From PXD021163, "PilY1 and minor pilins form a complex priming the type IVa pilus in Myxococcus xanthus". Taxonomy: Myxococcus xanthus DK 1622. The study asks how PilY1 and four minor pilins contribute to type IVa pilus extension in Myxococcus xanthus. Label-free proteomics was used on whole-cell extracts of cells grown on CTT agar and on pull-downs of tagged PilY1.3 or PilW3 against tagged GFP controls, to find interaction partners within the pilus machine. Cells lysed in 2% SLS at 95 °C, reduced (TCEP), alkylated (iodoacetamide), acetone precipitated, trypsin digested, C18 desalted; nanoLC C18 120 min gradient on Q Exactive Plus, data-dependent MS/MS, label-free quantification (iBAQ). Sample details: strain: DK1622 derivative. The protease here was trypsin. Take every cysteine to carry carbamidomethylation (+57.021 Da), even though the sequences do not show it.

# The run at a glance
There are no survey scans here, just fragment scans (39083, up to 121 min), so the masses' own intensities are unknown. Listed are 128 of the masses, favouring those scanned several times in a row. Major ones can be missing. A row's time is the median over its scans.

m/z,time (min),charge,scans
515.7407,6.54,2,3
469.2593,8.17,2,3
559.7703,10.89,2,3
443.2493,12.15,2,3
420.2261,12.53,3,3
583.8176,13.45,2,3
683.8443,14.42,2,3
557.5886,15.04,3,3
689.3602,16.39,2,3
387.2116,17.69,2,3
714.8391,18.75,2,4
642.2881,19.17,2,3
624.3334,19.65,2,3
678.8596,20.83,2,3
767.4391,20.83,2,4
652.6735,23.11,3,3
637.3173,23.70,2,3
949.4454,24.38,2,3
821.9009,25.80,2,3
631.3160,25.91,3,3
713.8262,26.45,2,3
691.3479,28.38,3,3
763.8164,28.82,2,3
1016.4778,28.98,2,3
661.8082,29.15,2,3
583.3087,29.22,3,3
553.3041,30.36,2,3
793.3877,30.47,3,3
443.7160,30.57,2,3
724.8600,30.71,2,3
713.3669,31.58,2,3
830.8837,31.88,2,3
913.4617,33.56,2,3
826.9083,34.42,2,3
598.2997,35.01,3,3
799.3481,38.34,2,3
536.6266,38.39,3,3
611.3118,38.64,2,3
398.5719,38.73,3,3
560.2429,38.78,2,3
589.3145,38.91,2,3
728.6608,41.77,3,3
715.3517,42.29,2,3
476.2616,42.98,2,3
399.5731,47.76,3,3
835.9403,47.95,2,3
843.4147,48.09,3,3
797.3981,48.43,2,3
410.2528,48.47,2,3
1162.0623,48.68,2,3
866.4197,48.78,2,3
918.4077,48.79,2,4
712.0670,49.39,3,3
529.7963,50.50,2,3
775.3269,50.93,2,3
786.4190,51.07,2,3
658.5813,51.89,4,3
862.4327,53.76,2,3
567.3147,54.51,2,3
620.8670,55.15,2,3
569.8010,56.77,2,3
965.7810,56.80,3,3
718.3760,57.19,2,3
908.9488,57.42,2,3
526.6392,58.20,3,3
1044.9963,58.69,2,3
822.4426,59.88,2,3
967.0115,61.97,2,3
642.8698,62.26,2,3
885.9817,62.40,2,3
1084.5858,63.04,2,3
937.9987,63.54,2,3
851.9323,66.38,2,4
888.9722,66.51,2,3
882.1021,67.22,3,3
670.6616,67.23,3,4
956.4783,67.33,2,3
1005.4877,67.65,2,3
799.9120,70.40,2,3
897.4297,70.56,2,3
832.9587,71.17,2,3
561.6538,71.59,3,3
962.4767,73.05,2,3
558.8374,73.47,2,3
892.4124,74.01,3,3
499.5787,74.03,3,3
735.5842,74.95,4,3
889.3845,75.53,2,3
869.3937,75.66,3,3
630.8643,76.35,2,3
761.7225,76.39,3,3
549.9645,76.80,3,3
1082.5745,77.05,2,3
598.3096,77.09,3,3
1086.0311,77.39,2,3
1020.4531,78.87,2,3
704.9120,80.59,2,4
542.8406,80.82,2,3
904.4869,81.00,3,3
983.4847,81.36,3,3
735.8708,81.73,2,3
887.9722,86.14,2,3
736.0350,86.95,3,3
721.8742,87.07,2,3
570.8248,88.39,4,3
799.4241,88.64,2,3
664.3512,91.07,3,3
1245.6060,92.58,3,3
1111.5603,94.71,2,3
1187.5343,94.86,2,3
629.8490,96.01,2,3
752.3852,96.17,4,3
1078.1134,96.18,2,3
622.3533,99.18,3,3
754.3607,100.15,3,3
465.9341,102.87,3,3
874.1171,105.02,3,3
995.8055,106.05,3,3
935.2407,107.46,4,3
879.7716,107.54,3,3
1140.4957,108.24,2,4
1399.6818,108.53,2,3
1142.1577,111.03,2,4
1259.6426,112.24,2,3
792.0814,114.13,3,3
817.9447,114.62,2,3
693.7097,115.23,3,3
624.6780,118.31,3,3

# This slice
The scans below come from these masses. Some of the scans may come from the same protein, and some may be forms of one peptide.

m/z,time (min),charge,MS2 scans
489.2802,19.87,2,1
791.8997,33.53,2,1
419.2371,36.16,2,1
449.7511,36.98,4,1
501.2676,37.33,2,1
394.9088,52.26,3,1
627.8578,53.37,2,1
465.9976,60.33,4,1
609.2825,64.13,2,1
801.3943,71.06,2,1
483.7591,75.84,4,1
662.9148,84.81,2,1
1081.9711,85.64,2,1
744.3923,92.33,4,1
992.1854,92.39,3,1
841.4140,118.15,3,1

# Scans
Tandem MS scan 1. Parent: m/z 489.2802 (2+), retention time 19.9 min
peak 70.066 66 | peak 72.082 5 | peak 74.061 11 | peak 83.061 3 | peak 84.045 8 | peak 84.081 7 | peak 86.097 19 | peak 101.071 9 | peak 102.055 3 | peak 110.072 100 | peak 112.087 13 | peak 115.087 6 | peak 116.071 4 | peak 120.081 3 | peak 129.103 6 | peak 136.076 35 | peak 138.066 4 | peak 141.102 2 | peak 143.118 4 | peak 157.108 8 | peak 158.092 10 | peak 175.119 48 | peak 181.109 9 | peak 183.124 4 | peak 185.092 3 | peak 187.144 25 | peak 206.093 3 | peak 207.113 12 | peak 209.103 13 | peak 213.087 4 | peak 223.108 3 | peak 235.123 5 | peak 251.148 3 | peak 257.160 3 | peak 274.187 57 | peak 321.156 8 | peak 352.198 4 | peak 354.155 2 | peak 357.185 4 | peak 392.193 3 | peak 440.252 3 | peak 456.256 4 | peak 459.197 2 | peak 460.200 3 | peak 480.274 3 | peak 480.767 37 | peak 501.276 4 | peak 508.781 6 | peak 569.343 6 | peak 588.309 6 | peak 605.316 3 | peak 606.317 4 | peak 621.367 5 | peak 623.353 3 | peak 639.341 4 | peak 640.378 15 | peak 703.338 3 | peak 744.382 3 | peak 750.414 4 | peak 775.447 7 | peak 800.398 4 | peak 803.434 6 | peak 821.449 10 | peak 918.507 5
Top candidate: RAEVLAYR
Chance of being right: 99%
Peak assignments: {"imm(V)": 72.082, "imm(E-H2O)": 84.045, "imm(L/I)": 86.097, "imm(E)": 102.055, "imm(R-NH3)": 112.087, "imm(Y)": 136.076, "y1-H2O": 157.108, "y1-NH3": 158.092, "y1": 175.119, "y2-NH3": 321.156, "b3": 357.185, "y3-NH3": 392.193, "b4": 456.256, "precursor-H2O^2+": 480.274, "precursor-NH3^2+": 480.767, "b5": 569.343, "y5": 621.367, "b6-NH3": 623.353, "b6": 640.378, "y6": 750.414, "a7": 775.447, "b7": 803.434, "y7": 821.449}

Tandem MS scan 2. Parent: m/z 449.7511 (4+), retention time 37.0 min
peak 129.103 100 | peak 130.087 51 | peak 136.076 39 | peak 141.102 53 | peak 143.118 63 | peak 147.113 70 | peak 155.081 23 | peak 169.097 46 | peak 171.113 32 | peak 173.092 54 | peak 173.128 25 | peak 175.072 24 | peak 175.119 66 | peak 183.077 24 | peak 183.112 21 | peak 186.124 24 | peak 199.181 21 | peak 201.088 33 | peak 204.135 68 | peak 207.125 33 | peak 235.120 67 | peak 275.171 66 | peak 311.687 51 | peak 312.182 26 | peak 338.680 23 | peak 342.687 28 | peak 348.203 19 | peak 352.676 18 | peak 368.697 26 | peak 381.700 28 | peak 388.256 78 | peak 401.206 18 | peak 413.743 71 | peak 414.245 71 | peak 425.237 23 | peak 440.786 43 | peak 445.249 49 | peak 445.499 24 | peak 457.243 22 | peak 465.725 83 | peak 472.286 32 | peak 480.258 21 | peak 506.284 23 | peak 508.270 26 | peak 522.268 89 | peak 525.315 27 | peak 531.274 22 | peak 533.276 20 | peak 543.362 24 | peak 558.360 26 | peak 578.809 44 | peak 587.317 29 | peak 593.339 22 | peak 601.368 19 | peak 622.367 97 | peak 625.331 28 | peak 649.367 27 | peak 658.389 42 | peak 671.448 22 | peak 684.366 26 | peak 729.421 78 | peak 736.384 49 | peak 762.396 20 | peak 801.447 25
Top candidate: EAVHREPELIPHLAGK
Chance of being right: 99%
Peak assignments: {"y1-H2O": 129.103, "y1-NH3": 130.087, "y1": 147.113, "a2": 173.092, "b2-H2O": 183.077, "y2-H2O": 186.124, "b2": 201.088, "y2": 204.135, "y3": 275.171, "y6^2+": 311.687, "internal IPH": 348.203, "b6-H2O^2+": 352.676, "y4": 388.256, "b7-H2O^2+": 401.206, "precursor-H2O^4+": 445.249, "precursor-NH3^4+": 445.499, "b8-H2O^2+": 465.725, "b9-H2O^2+": 522.268, "y5": 525.315, "b9^2+": 531.274, "b10-H2O^2+": 578.809, "y11-H2O^2+": 593.339, "y6": 622.367}

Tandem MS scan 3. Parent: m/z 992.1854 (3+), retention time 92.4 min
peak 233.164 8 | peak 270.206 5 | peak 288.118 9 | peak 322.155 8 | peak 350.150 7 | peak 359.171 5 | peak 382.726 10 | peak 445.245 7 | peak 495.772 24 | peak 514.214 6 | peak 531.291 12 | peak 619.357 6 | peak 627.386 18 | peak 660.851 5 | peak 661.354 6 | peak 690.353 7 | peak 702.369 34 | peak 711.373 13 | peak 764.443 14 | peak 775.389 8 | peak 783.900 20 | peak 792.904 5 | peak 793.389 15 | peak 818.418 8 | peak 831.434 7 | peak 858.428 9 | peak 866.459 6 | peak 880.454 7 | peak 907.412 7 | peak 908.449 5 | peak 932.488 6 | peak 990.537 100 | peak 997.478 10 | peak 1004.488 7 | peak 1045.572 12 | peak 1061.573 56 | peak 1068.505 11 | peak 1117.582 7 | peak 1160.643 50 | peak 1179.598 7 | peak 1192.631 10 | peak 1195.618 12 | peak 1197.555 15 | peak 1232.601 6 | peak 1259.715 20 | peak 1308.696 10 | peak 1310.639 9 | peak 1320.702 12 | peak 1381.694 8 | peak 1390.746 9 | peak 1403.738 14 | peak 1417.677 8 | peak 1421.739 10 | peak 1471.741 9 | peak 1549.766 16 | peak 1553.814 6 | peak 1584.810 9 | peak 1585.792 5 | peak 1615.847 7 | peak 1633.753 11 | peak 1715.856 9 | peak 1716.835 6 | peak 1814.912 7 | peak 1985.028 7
Top candidate: IFTTRPDTLFGATYMVVAPEHPLLER
Chance of being right: 99%
Peak assignments: {"a2": 233.164, "y6^2+": 382.726, "b4-H2O": 445.245, "y8^2+": 495.772, "y9^2+": 531.291, "b5": 619.357, "y5": 627.386, "b12^2+": 660.851, "b12^2+ iso1": 661.354, "b13-H2O^2+": 702.369, "b13^2+": 711.373, "y6": 764.443, "b14-H2O^2+": 783.900, "b14^2+": 792.904, "b7": 831.434, "b15^2+": 858.428, "b8": 932.488, "y8": 990.537, "b9": 1045.572, "y9": 1061.573, "y10": 1160.643, "b10": 1192.631, "y11": 1259.715, "b12": 1320.702, "y12": 1390.746, "b13-H2O": 1403.738, "b13": 1421.739, "y13": 1553.814, "b14": 1584.810, "b15": 1715.856, "b16": 1814.912, "b18": 1985.028}
Likely also present: TGEFPAALEAGFPFSSEAR [z=2] - b3 288.118, y7 793.389, y9 997.478, y10 1068.505, y11 1197.555, y12 1310.639, y15 1549.766

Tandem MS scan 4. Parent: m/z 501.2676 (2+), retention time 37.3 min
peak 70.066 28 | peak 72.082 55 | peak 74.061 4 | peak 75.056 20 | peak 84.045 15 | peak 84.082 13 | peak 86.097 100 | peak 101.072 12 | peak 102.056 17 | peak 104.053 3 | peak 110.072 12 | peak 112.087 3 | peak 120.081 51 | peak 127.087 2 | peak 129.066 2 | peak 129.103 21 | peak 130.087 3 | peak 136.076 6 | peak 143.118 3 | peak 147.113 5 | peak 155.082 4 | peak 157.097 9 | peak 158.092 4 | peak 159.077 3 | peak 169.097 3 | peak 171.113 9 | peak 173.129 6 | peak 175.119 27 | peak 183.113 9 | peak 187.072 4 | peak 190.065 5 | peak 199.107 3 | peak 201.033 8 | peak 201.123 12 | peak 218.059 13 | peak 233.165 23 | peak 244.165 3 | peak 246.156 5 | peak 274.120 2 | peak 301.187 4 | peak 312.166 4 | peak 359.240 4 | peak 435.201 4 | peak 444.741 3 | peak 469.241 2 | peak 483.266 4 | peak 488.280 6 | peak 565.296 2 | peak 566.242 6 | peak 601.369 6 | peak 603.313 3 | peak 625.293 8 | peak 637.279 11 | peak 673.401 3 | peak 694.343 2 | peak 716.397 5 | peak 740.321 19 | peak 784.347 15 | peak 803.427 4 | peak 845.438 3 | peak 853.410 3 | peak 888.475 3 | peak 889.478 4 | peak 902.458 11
Top candidate: VGEDIEALR
Chance of being right: 99%
Peak assignments: {"imm(V)": 72.082, "imm(E-H2O)": 84.045, "imm(L/I)": 86.097, "imm(E)": 102.056, "imm(R-NH3)": 112.087, "a2": 129.103, "b2": 157.097, "y1-NH3": 158.092, "y1": 175.119, "y5^2+": 301.187, "y3": 359.240, "y4": 488.280, "y5": 601.369, "y6": 716.397, "y7": 845.438, "y8": 902.458}

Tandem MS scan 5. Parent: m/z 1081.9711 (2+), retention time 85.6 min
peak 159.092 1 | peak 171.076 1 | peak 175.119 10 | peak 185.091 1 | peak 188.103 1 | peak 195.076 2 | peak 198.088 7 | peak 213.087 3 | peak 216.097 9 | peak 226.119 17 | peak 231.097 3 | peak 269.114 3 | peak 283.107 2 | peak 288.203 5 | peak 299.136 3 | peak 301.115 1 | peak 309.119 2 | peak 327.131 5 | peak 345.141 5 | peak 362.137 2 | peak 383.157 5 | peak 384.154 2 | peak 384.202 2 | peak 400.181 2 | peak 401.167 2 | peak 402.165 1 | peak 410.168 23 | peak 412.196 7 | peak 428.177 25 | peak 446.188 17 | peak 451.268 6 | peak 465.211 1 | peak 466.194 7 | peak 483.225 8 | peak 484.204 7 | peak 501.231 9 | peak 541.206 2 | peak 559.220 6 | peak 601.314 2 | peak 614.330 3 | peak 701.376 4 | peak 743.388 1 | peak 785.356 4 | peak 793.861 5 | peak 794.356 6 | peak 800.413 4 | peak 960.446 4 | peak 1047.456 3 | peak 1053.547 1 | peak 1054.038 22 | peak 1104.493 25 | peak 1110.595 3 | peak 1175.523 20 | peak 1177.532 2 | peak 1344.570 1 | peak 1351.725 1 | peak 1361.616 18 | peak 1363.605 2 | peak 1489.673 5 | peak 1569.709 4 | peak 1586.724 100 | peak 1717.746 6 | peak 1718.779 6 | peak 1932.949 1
Top candidate: ETNTMPQWAGSCWYYLR
Chance of being right: 99%
Peak assignments: {"imm(W)": 159.092, "y1": 175.119, "internal TN-CO": 188.103, "internal TN-H2O": 198.088, "b2-H2O": 213.087, "internal TN": 216.097, "internal PQ": 226.119, "b2": 231.097, "y2": 288.203, "b3-H2O": 327.131, "b3": 345.141, "internal PQW": 412.196, "b4-H2O": 428.177, "b4": 446.188, "y3": 451.268, "b5-H2O": 559.220, "y4": 614.330, "y12-NH3^2+": 785.356, "y12^2+": 793.861, "y12^2+ iso1": 794.356, "y5": 800.413, "y6": 960.446, "y7": 1047.456, "y8": 1104.493, "y9": 1175.523, "y10-NH3": 1344.570, "y10": 1361.616, "y11": 1489.673, "y12-NH3": 1569.709, "y12": 1586.724, "y13": 1717.746}

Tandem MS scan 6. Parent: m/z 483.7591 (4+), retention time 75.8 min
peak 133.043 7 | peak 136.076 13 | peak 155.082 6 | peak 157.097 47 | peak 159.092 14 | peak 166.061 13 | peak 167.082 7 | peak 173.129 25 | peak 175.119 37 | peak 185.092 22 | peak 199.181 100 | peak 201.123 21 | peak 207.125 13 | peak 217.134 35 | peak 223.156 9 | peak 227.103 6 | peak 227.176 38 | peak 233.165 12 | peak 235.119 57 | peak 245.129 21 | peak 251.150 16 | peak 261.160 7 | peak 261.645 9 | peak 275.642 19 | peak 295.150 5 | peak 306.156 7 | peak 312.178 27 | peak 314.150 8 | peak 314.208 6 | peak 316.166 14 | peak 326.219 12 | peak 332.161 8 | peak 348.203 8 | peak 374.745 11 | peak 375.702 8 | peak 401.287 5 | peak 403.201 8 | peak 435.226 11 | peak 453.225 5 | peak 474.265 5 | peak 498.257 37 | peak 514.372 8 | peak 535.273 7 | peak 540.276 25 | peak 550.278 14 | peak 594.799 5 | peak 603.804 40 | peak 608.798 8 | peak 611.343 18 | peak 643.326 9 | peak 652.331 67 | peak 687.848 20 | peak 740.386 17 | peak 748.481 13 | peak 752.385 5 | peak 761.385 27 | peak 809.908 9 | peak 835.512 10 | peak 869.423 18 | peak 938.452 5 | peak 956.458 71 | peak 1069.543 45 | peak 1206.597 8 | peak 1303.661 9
Top candidate: ILSPFAPHLSEELWHR
Chance of being right: 99%
Peak assignments: {"internal SP-CO": 157.097, "imm(W)": 159.092, "internal SP-H2O": 167.082, "internal LS-CO": 173.129, "y1": 175.119, "internal SP": 185.092, "a2": 199.181, "internal LS": 201.123, "internal PH-CO": 207.125, "internal PF-CO": 217.134, "internal HL-CO": 223.156, "b2": 227.176, "internal PH": 235.119, "internal PF": 245.129, "internal HL": 251.150, "y2-NH3": 295.150, "internal APH": 306.156, "y2": 312.178, "internal SPF-H2O": 314.150, "b3": 314.208, "internal PFA": 316.166, "internal SPF": 332.161, "internal PHL": 348.203, "internal SPFA": 403.201, "y10^3+": 435.226, "internal FAPH": 453.225, "y3": 498.257, "y8^2+": 535.273, "y13^3+": 540.276, "internal PFAPH": 550.278, "y9-H2O^2+": 594.799, "y9^2+": 603.804, "y4": 611.343, "y10-H2O^2+": 643.326, "y10^2+": 652.331, "y11^2+": 687.848, "y5": 740.386, "y12-H2O^2+": 752.385, "y12^2+": 761.385, "y13^2+": 809.908, "y6": 869.423, "y7-H2O": 938.452, "y7": 956.458, "y8": 1069.543, "y9": 1206.597, "y10": 1303.661}

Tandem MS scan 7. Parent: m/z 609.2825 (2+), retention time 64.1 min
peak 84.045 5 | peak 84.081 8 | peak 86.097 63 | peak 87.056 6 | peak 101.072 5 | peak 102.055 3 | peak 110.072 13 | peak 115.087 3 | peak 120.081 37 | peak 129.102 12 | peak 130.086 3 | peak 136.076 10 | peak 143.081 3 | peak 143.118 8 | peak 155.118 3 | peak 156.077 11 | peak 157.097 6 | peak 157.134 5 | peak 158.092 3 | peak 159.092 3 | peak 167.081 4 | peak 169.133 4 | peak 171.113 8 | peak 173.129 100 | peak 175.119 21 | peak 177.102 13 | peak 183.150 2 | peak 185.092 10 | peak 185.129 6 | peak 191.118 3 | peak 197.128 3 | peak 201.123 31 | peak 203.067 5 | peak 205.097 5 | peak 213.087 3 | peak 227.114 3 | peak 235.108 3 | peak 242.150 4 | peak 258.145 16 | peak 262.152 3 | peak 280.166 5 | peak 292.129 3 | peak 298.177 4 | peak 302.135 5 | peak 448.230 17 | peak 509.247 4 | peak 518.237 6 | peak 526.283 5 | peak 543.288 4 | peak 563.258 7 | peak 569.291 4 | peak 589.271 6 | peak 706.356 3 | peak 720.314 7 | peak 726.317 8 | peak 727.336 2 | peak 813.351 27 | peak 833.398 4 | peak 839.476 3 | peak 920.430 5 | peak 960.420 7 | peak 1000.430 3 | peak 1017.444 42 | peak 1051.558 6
Top candidate: SLGFSYDWSR
Chance of being right: 99%
Peak assignments: {"imm(L/I)": 86.097, "imm(F)": 120.081, "imm(Y)": 136.076, "internal LG-CO": 143.118, "y1-NH3": 158.092, "imm(W)": 159.092, "internal LG": 171.113, "a2": 173.129, "y1": 175.119, "internal GF-CO": 177.102, "b2": 201.123, "internal GF": 205.097, "internal FS": 235.108, "b3": 258.145, "y2": 262.152, "internal GFS": 292.129, "y3": 448.230, "y4": 563.258, "y5": 726.317, "y6": 813.351, "y7": 960.420, "y8": 1017.444}

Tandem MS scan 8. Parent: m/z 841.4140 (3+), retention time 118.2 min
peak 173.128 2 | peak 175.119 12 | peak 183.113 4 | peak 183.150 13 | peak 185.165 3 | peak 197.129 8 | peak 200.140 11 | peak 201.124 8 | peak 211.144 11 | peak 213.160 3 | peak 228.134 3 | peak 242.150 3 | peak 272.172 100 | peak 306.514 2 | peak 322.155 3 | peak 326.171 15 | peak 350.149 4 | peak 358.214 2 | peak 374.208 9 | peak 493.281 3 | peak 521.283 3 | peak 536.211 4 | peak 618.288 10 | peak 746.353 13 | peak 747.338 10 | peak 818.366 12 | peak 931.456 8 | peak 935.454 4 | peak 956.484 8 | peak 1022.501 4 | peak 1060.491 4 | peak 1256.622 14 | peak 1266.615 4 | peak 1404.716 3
Top candidate: YWGEPIPIYFPVELAEGSSDPR
Chance of being right: 99%
Peak assignments: {"y1": 175.119, "internal PI-CO": 183.150, "internal PV": 197.129, "internal PI": 211.144, "y2": 272.172, "a2": 322.155, "internal PVE": 326.171, "b2": 350.149, "internal PIY": 374.208, "b4": 536.211, "y6": 618.288, "b6": 746.353, "y7": 747.338, "y8": 818.366, "y9": 931.456, "b8": 956.484, "y10": 1060.491, "y12": 1256.622, "b10": 1266.615}

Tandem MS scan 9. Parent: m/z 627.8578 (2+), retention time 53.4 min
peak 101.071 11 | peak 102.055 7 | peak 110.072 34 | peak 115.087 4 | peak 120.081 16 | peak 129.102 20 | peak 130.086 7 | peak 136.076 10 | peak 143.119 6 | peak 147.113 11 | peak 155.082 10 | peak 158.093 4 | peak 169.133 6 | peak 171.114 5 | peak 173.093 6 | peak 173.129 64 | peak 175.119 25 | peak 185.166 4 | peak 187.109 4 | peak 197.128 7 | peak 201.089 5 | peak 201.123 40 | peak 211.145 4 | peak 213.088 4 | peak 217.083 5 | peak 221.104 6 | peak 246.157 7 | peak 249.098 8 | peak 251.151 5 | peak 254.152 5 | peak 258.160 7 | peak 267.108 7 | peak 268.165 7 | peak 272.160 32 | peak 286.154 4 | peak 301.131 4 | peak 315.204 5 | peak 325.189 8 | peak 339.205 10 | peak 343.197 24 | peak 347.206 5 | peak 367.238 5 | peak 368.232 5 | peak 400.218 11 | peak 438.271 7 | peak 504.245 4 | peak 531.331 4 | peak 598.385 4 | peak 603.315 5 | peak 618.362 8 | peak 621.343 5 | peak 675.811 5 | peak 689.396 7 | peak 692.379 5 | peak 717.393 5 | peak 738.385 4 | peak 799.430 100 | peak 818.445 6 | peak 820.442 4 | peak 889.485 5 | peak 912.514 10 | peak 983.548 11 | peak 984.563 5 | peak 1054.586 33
Top candidate: TVAALPVVEEAR
Chance of being right: 99%
Peak assignments: {"imm(E)": 102.055, "internal VA-CO": 143.119, "y1-NH3": 158.093, "internal PV-CO": 169.133, "internal VA": 171.114, "internal EA-CO": 173.093, "a2": 173.129, "y1": 175.119, "internal PV": 197.128, "internal EA": 201.089, "b2": 201.123, "internal LP": 211.145, "y2": 246.157, "b3-H2O": 254.152, "b3": 272.160, "a4": 315.204, "b4-H2O": 325.189, "b4": 343.197, "y7^2+": 400.218, "b5-H2O": 438.271, "y4": 504.245, "y5": 603.315, "y7": 799.430, "y8": 912.514, "y9": 983.548, "y10": 1054.586}

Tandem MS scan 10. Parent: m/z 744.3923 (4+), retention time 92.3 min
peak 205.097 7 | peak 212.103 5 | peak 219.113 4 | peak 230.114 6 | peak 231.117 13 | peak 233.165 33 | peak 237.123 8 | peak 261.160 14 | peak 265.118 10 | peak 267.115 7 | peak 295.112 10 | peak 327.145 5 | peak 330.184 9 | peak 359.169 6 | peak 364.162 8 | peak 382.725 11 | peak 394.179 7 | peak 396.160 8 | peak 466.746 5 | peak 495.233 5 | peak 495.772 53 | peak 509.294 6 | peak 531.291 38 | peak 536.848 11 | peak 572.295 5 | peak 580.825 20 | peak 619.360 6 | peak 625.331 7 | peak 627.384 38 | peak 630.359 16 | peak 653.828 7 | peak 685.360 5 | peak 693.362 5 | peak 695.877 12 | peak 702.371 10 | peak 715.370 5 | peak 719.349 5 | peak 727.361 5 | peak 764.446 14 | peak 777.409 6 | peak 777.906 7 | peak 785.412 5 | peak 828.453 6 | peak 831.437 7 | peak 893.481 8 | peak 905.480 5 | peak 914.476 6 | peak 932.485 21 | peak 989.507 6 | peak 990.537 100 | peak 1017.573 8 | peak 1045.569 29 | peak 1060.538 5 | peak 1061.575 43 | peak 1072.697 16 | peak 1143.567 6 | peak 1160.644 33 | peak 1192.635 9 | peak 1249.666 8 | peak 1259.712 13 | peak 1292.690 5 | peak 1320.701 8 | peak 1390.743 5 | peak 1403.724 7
Same neutral mass as scan 3, in a different charge state and at about the same time. The peaks in common include that scan's y6^2+, y8, y8^2+, y9, y9^2+, y10, y11 and y12.
Top candidate: IFTTRPDTLFGATYMVVAPEHPLLER
Chance of being right: 99%
Peak assignments: {"internal FG": 205.097, "internal GAT-H2O": 212.103, "internal GAT": 230.114, "internal MV": 231.117, "a2": 233.165, "internal TY-CO": 237.123, "b2": 261.160, "internal TY": 265.118, "internal YM-CO": 267.115, "internal YM": 295.112, "internal MVV": 330.184, "internal PEH": 364.162, "y6^2+": 382.725, "internal YMV": 394.179, "internal TYM": 396.160, "b8^2+": 466.746, "y8^2+": 495.772, "y9^2+": 531.291, "y10^2+": 580.825, "b5": 619.360, "b11^2+": 625.331, "y5": 627.384, "y11^2+": 630.359, "y12^2+": 695.877, "b13-H2O^2+": 702.371, "y6": 764.446, "y13^2+": 777.409, "y13^2+ iso1": 777.906, "b7": 831.437, "y7": 893.481, "b8-H2O": 914.476, "b8": 932.485, "y8": 990.537, "a9": 1017.573, "b9": 1045.569, "y9": 1061.575, "y10": 1160.644, "b10": 1192.635, "b11": 1249.666, "y11": 1259.712, "b12": 1320.701, "y12": 1390.743, "b13-H2O": 1403.724}

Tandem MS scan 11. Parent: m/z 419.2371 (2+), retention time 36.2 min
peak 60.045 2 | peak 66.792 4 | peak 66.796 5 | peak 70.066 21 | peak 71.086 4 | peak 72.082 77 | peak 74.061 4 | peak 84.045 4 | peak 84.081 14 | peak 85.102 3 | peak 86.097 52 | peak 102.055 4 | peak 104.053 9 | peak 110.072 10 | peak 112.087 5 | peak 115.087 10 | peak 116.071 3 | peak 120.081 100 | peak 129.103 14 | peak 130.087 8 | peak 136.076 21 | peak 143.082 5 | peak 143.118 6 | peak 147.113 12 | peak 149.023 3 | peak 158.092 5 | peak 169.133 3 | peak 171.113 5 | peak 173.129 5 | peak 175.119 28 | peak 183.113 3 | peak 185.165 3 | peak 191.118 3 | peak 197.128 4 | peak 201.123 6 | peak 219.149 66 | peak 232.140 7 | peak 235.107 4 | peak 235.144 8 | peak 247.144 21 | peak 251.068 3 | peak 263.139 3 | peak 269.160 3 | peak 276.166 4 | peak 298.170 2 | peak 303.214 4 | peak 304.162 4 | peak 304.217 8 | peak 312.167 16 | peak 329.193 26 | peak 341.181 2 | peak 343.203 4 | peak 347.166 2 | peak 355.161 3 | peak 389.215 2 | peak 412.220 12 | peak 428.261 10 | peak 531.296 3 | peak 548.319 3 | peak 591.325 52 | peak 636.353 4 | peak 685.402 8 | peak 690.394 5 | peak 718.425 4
Top candidate: FVYVPGR
Chance of being right: 90%
Peak assignments: {"imm(P)": 70.066, "imm(V)": 72.082, "imm(R-NH3)": 112.087, "imm(F)": 120.081, "imm(Y)": 136.076, "y1-NH3": 158.092, "internal VP-CO": 169.133, "y1": 175.119, "internal VP": 197.128, "a2": 219.149, "y2": 232.140, "internal VY-CO": 235.144, "b2": 247.144, "internal VY": 263.139, "y3-NH3": 312.167, "y3": 329.193, "y4": 428.261, "y5": 591.325, "y6": 690.394}

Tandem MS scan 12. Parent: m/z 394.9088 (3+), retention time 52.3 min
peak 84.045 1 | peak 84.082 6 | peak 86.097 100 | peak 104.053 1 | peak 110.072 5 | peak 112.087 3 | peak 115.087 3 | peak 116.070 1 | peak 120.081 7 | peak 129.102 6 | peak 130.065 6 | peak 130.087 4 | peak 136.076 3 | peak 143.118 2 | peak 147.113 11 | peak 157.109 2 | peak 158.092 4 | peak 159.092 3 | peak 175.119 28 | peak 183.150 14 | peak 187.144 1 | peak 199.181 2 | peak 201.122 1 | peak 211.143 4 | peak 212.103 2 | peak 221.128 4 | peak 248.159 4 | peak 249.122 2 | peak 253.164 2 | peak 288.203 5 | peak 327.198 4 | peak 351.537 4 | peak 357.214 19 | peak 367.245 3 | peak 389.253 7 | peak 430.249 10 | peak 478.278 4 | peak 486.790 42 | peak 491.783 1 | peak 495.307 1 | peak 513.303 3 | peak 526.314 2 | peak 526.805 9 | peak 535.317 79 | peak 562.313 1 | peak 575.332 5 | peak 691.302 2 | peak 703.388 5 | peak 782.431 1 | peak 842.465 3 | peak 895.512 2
Top candidate: LPLRQWTLR
Chance of being right: 99%
Peak assignments: {"imm(Q-NH3)": 84.045, "imm(L/I)": 86.097, "imm(R-NH3)": 112.087, "y1-H2O": 157.109, "y1-NH3": 158.092, "imm(W)": 159.092, "y1": 175.119, "a2": 183.150, "b2": 211.143, "y2": 288.203, "y8^3+": 357.214, "internal PLR": 367.245, "y3": 389.253, "y6^2+": 430.249, "y7-NH3^2+": 478.278, "y7^2+": 486.790, "internal PLRQ": 495.307, "y8-H2O^2+": 526.314, "y8-NH3^2+": 526.805, "y8^2+": 535.317, "y4": 575.332, "y5": 703.388, "internal PLRQWT": 782.431, "y6-NH3": 842.465, "b7": 895.512}

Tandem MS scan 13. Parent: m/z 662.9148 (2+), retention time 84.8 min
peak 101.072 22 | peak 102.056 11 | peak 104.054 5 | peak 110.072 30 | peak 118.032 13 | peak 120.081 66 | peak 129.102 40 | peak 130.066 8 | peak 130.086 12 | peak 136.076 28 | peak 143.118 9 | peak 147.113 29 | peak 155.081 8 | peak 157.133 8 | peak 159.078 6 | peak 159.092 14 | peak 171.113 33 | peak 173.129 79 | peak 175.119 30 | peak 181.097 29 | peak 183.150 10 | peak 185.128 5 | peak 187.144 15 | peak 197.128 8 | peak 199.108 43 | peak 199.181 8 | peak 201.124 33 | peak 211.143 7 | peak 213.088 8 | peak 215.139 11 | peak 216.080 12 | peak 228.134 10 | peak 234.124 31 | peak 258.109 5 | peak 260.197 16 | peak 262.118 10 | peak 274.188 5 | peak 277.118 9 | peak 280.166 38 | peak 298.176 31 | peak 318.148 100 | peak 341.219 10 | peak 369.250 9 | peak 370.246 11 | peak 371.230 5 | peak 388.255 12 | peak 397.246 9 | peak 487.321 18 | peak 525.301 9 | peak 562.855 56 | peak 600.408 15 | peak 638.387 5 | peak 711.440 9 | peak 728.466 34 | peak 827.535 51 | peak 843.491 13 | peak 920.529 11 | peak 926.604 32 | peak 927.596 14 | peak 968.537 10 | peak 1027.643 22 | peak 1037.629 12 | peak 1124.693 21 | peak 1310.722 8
Top candidate: SLPTVVQIVQLK
Chance of being right: 99%
Peak assignments: {"imm(Q)": 101.072, "y1-H2O": 129.102, "y1-NH3": 130.086, "y1": 147.113, "internal PT-CO": 171.113, "a2": 173.129, "internal PT-H2O": 181.097, "internal LP-CO": 183.150, "internal PT": 199.108, "b2": 201.124, "internal LP": 211.143, "internal VQ": 228.134, "y2": 260.197, "b3-H2O": 280.166, "b3": 298.176, "internal VQI": 341.219, "y3-H2O": 370.246, "y3-NH3": 371.230, "y3": 388.255, "internal PTVV": 397.246, "y4": 487.321, "internal PTVVQ": 525.301, "y10^2+": 562.855, "y5": 600.408, "internal PTVVQI": 638.387, "y6-NH3": 711.440, "y6": 728.466, "y7": 827.535, "y8": 926.604, "y9": 1027.643, "y10": 1124.693}

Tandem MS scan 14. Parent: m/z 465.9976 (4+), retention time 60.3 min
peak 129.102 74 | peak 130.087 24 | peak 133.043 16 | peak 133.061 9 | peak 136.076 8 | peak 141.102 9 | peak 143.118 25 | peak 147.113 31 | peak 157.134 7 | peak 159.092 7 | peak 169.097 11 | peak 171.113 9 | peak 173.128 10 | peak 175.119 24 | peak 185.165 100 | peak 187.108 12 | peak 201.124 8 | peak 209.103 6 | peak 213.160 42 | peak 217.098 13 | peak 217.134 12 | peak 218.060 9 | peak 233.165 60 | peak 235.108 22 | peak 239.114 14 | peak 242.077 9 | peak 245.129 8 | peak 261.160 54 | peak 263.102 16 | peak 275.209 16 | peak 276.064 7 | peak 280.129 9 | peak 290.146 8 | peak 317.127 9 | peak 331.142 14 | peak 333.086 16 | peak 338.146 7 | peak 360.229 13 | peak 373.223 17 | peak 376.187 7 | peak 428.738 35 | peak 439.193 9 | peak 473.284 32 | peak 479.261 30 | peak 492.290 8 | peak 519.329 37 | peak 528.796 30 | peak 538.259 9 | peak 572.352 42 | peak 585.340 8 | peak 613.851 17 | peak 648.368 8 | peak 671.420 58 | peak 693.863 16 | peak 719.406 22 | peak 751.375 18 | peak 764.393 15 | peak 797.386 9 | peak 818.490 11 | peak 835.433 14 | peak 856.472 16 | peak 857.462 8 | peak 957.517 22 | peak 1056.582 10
Top candidate: VLFDCGLVTHAEPFKK
Chance of being right: 99%
Peak assignments: {"y1-H2O": 129.102, "y1-NH3": 130.087, "imm(C(cam))": 133.043, "y1": 147.113, "a2": 185.165, "b2": 213.160, "y2": 275.209, "internal CGL": 331.142, "internal DCG": 333.086, "internal HAE": 338.146, "b3": 360.229, "internal PFK": 373.223, "internal LFD": 376.187, "y7^2+": 428.738, "internal THAE": 439.193, "y8^2+": 479.261, "y4": 519.329, "y9^2+": 528.796, "y10^2+": 585.340, "y11^2+": 613.851, "y5": 648.368, "y12^2+": 693.863, "y6": 719.406, "y13^2+": 751.375, "y7": 856.472, "y8": 957.517, "y9": 1056.582}
Likely also present: IFVVGLGAR [z=2] - y1 175.119, b2 261.160, y5 473.284, y6 572.352, y7 671.420, y8 818.490

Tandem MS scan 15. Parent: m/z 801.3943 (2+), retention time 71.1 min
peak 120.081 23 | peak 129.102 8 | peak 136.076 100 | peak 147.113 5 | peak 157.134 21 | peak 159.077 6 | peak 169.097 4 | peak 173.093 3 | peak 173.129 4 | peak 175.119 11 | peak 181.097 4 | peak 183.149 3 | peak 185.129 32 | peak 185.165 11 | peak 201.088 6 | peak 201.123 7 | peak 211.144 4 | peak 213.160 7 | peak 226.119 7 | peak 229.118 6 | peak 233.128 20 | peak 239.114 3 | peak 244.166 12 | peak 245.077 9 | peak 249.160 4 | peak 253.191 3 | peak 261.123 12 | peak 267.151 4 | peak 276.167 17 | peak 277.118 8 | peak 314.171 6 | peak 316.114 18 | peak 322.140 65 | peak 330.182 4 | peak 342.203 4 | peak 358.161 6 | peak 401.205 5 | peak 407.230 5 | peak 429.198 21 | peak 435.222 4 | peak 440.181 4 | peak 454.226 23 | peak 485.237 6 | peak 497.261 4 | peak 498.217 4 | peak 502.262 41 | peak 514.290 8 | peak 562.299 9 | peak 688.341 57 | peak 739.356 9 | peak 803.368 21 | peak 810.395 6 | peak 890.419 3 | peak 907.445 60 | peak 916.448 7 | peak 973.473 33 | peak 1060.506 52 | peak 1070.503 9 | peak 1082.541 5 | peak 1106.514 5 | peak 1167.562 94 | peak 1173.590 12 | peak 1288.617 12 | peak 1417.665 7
Top candidate: LAEDLSGLDWPETR
Chance of being right: 99%
Peak assignments: {"a2": 157.134, "y1": 175.119, "b2": 185.129, "y2": 276.167, "b3": 314.171, "internal AED": 316.114, "internal EDL": 358.161, "a4": 401.205, "b4": 429.198, "y4-NH3": 485.237, "y4": 502.262, "y5": 688.341, "y6": 803.368, "y7": 916.448, "y8": 973.473, "y9": 1060.506, "y10": 1173.590, "y11": 1288.617, "y12": 1417.665}

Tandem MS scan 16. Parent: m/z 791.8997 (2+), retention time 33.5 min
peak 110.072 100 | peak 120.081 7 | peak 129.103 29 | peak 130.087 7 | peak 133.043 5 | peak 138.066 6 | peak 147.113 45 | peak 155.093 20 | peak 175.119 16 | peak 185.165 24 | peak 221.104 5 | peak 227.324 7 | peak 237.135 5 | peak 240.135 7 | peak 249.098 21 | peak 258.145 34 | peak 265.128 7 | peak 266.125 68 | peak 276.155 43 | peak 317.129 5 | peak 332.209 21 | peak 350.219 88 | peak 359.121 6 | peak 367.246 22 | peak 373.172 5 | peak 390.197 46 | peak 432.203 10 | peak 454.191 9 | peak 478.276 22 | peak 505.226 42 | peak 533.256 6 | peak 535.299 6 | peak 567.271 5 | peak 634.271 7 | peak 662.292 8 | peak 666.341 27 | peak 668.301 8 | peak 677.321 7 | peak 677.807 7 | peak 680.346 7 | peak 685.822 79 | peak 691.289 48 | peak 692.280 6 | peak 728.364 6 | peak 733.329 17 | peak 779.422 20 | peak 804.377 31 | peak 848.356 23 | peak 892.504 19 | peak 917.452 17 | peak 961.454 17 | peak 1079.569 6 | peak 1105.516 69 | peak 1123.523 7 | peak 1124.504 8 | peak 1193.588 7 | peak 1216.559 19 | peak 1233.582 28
Top candidate: LVHQGMILGEN(deam)NEK
Chance of being right: 95%
Alternative assignments: LVHQGMILGENN(deam)EK (confidence 5%)
Too few site-determining ions to place the modification firmly.
Peak assignments (top candidate): {"imm(H)": 110.072, "y1-H2O": 129.103, "y1-NH3": 130.087, "y1": 147.113, "a2": 185.165, "internal VH": 237.135, "y2-H2O": 258.145, "internal HQ": 266.125, "y2": 276.155, "internal QGM": 317.129, "b3-H2O": 332.209, "b3": 350.219, "internal EN(deam)N": 359.121, "y3-NH3": 373.172, "y3": 390.197, "b4": 478.276, "y4": 505.226, "b5": 535.299, "y5": 634.271, "b6": 666.341, "y12-NH3^2+": 677.321, "y12^2+": 685.822, "y6": 691.289, "b7": 779.422, "y7": 804.377, "b8": 892.504, "y8": 917.452, "y10": 1105.516, "b11": 1193.588, "y11-NH3": 1216.559, "y11": 1233.582}

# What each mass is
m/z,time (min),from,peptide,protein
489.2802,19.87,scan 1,RAEVLAYR,leuS
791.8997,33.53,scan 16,LVHQGMILGEN(deam)NEK (site uncertain),leuS
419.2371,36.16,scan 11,FVYVPGR,leuS
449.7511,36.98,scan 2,EAVHREPELIPHLAGK,leuS
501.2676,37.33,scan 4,VGEDIEALR,leuS
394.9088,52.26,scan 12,LPLRQWTLR,leuS
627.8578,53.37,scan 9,TVAALPVVEEAR,Type VI secretion system-associated lipoprotein (A0AAE6G2E7)
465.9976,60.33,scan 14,VLFDCGLVTHAEPFKK,leuS
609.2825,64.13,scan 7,SLGFSYDWSR,leuS
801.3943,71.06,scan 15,LAEDLSGLDWPETR,leuS
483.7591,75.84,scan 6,ILSPFAPHLSEELWHR,leuS
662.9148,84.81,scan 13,SLPTVVQIVQLK,Type VI secretion system-associated lipoprotein (A0AAE6G2E7)
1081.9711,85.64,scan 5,ETNTMPQWAGSCWYYLR,leuS
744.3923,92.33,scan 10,IFTTRPDTLFGATYMVVAPEHPLLER,leuS
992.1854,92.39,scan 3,IFTTRPDTLFGATYMVVAPEHPLLER,leuS
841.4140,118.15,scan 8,YWGEPIPIYFPVELAEGSSDPR,leuS

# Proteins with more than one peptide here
- Scans 1, 2, 3, 4, 5, 6, 7, 8, 10, 11, 12, 14, 15 and 16: 13 peptides of Leucine--tRNA ligase (leuS, Q1D544). These scans cover residues 118-127, 190-198, 206-219, 247-272, 279-286, 432-453, 511-527, 572-601, 688-696, 728-743, 795-810 and 815-821 of its 828 residues.
- Scans 9 and 13: 2 peptides of Type VI secretion system-associated lipoprotein (BHS09_23785, A0AAE6G2E7). These scans cover residues 47-58 and 126-137 of its 194 residues.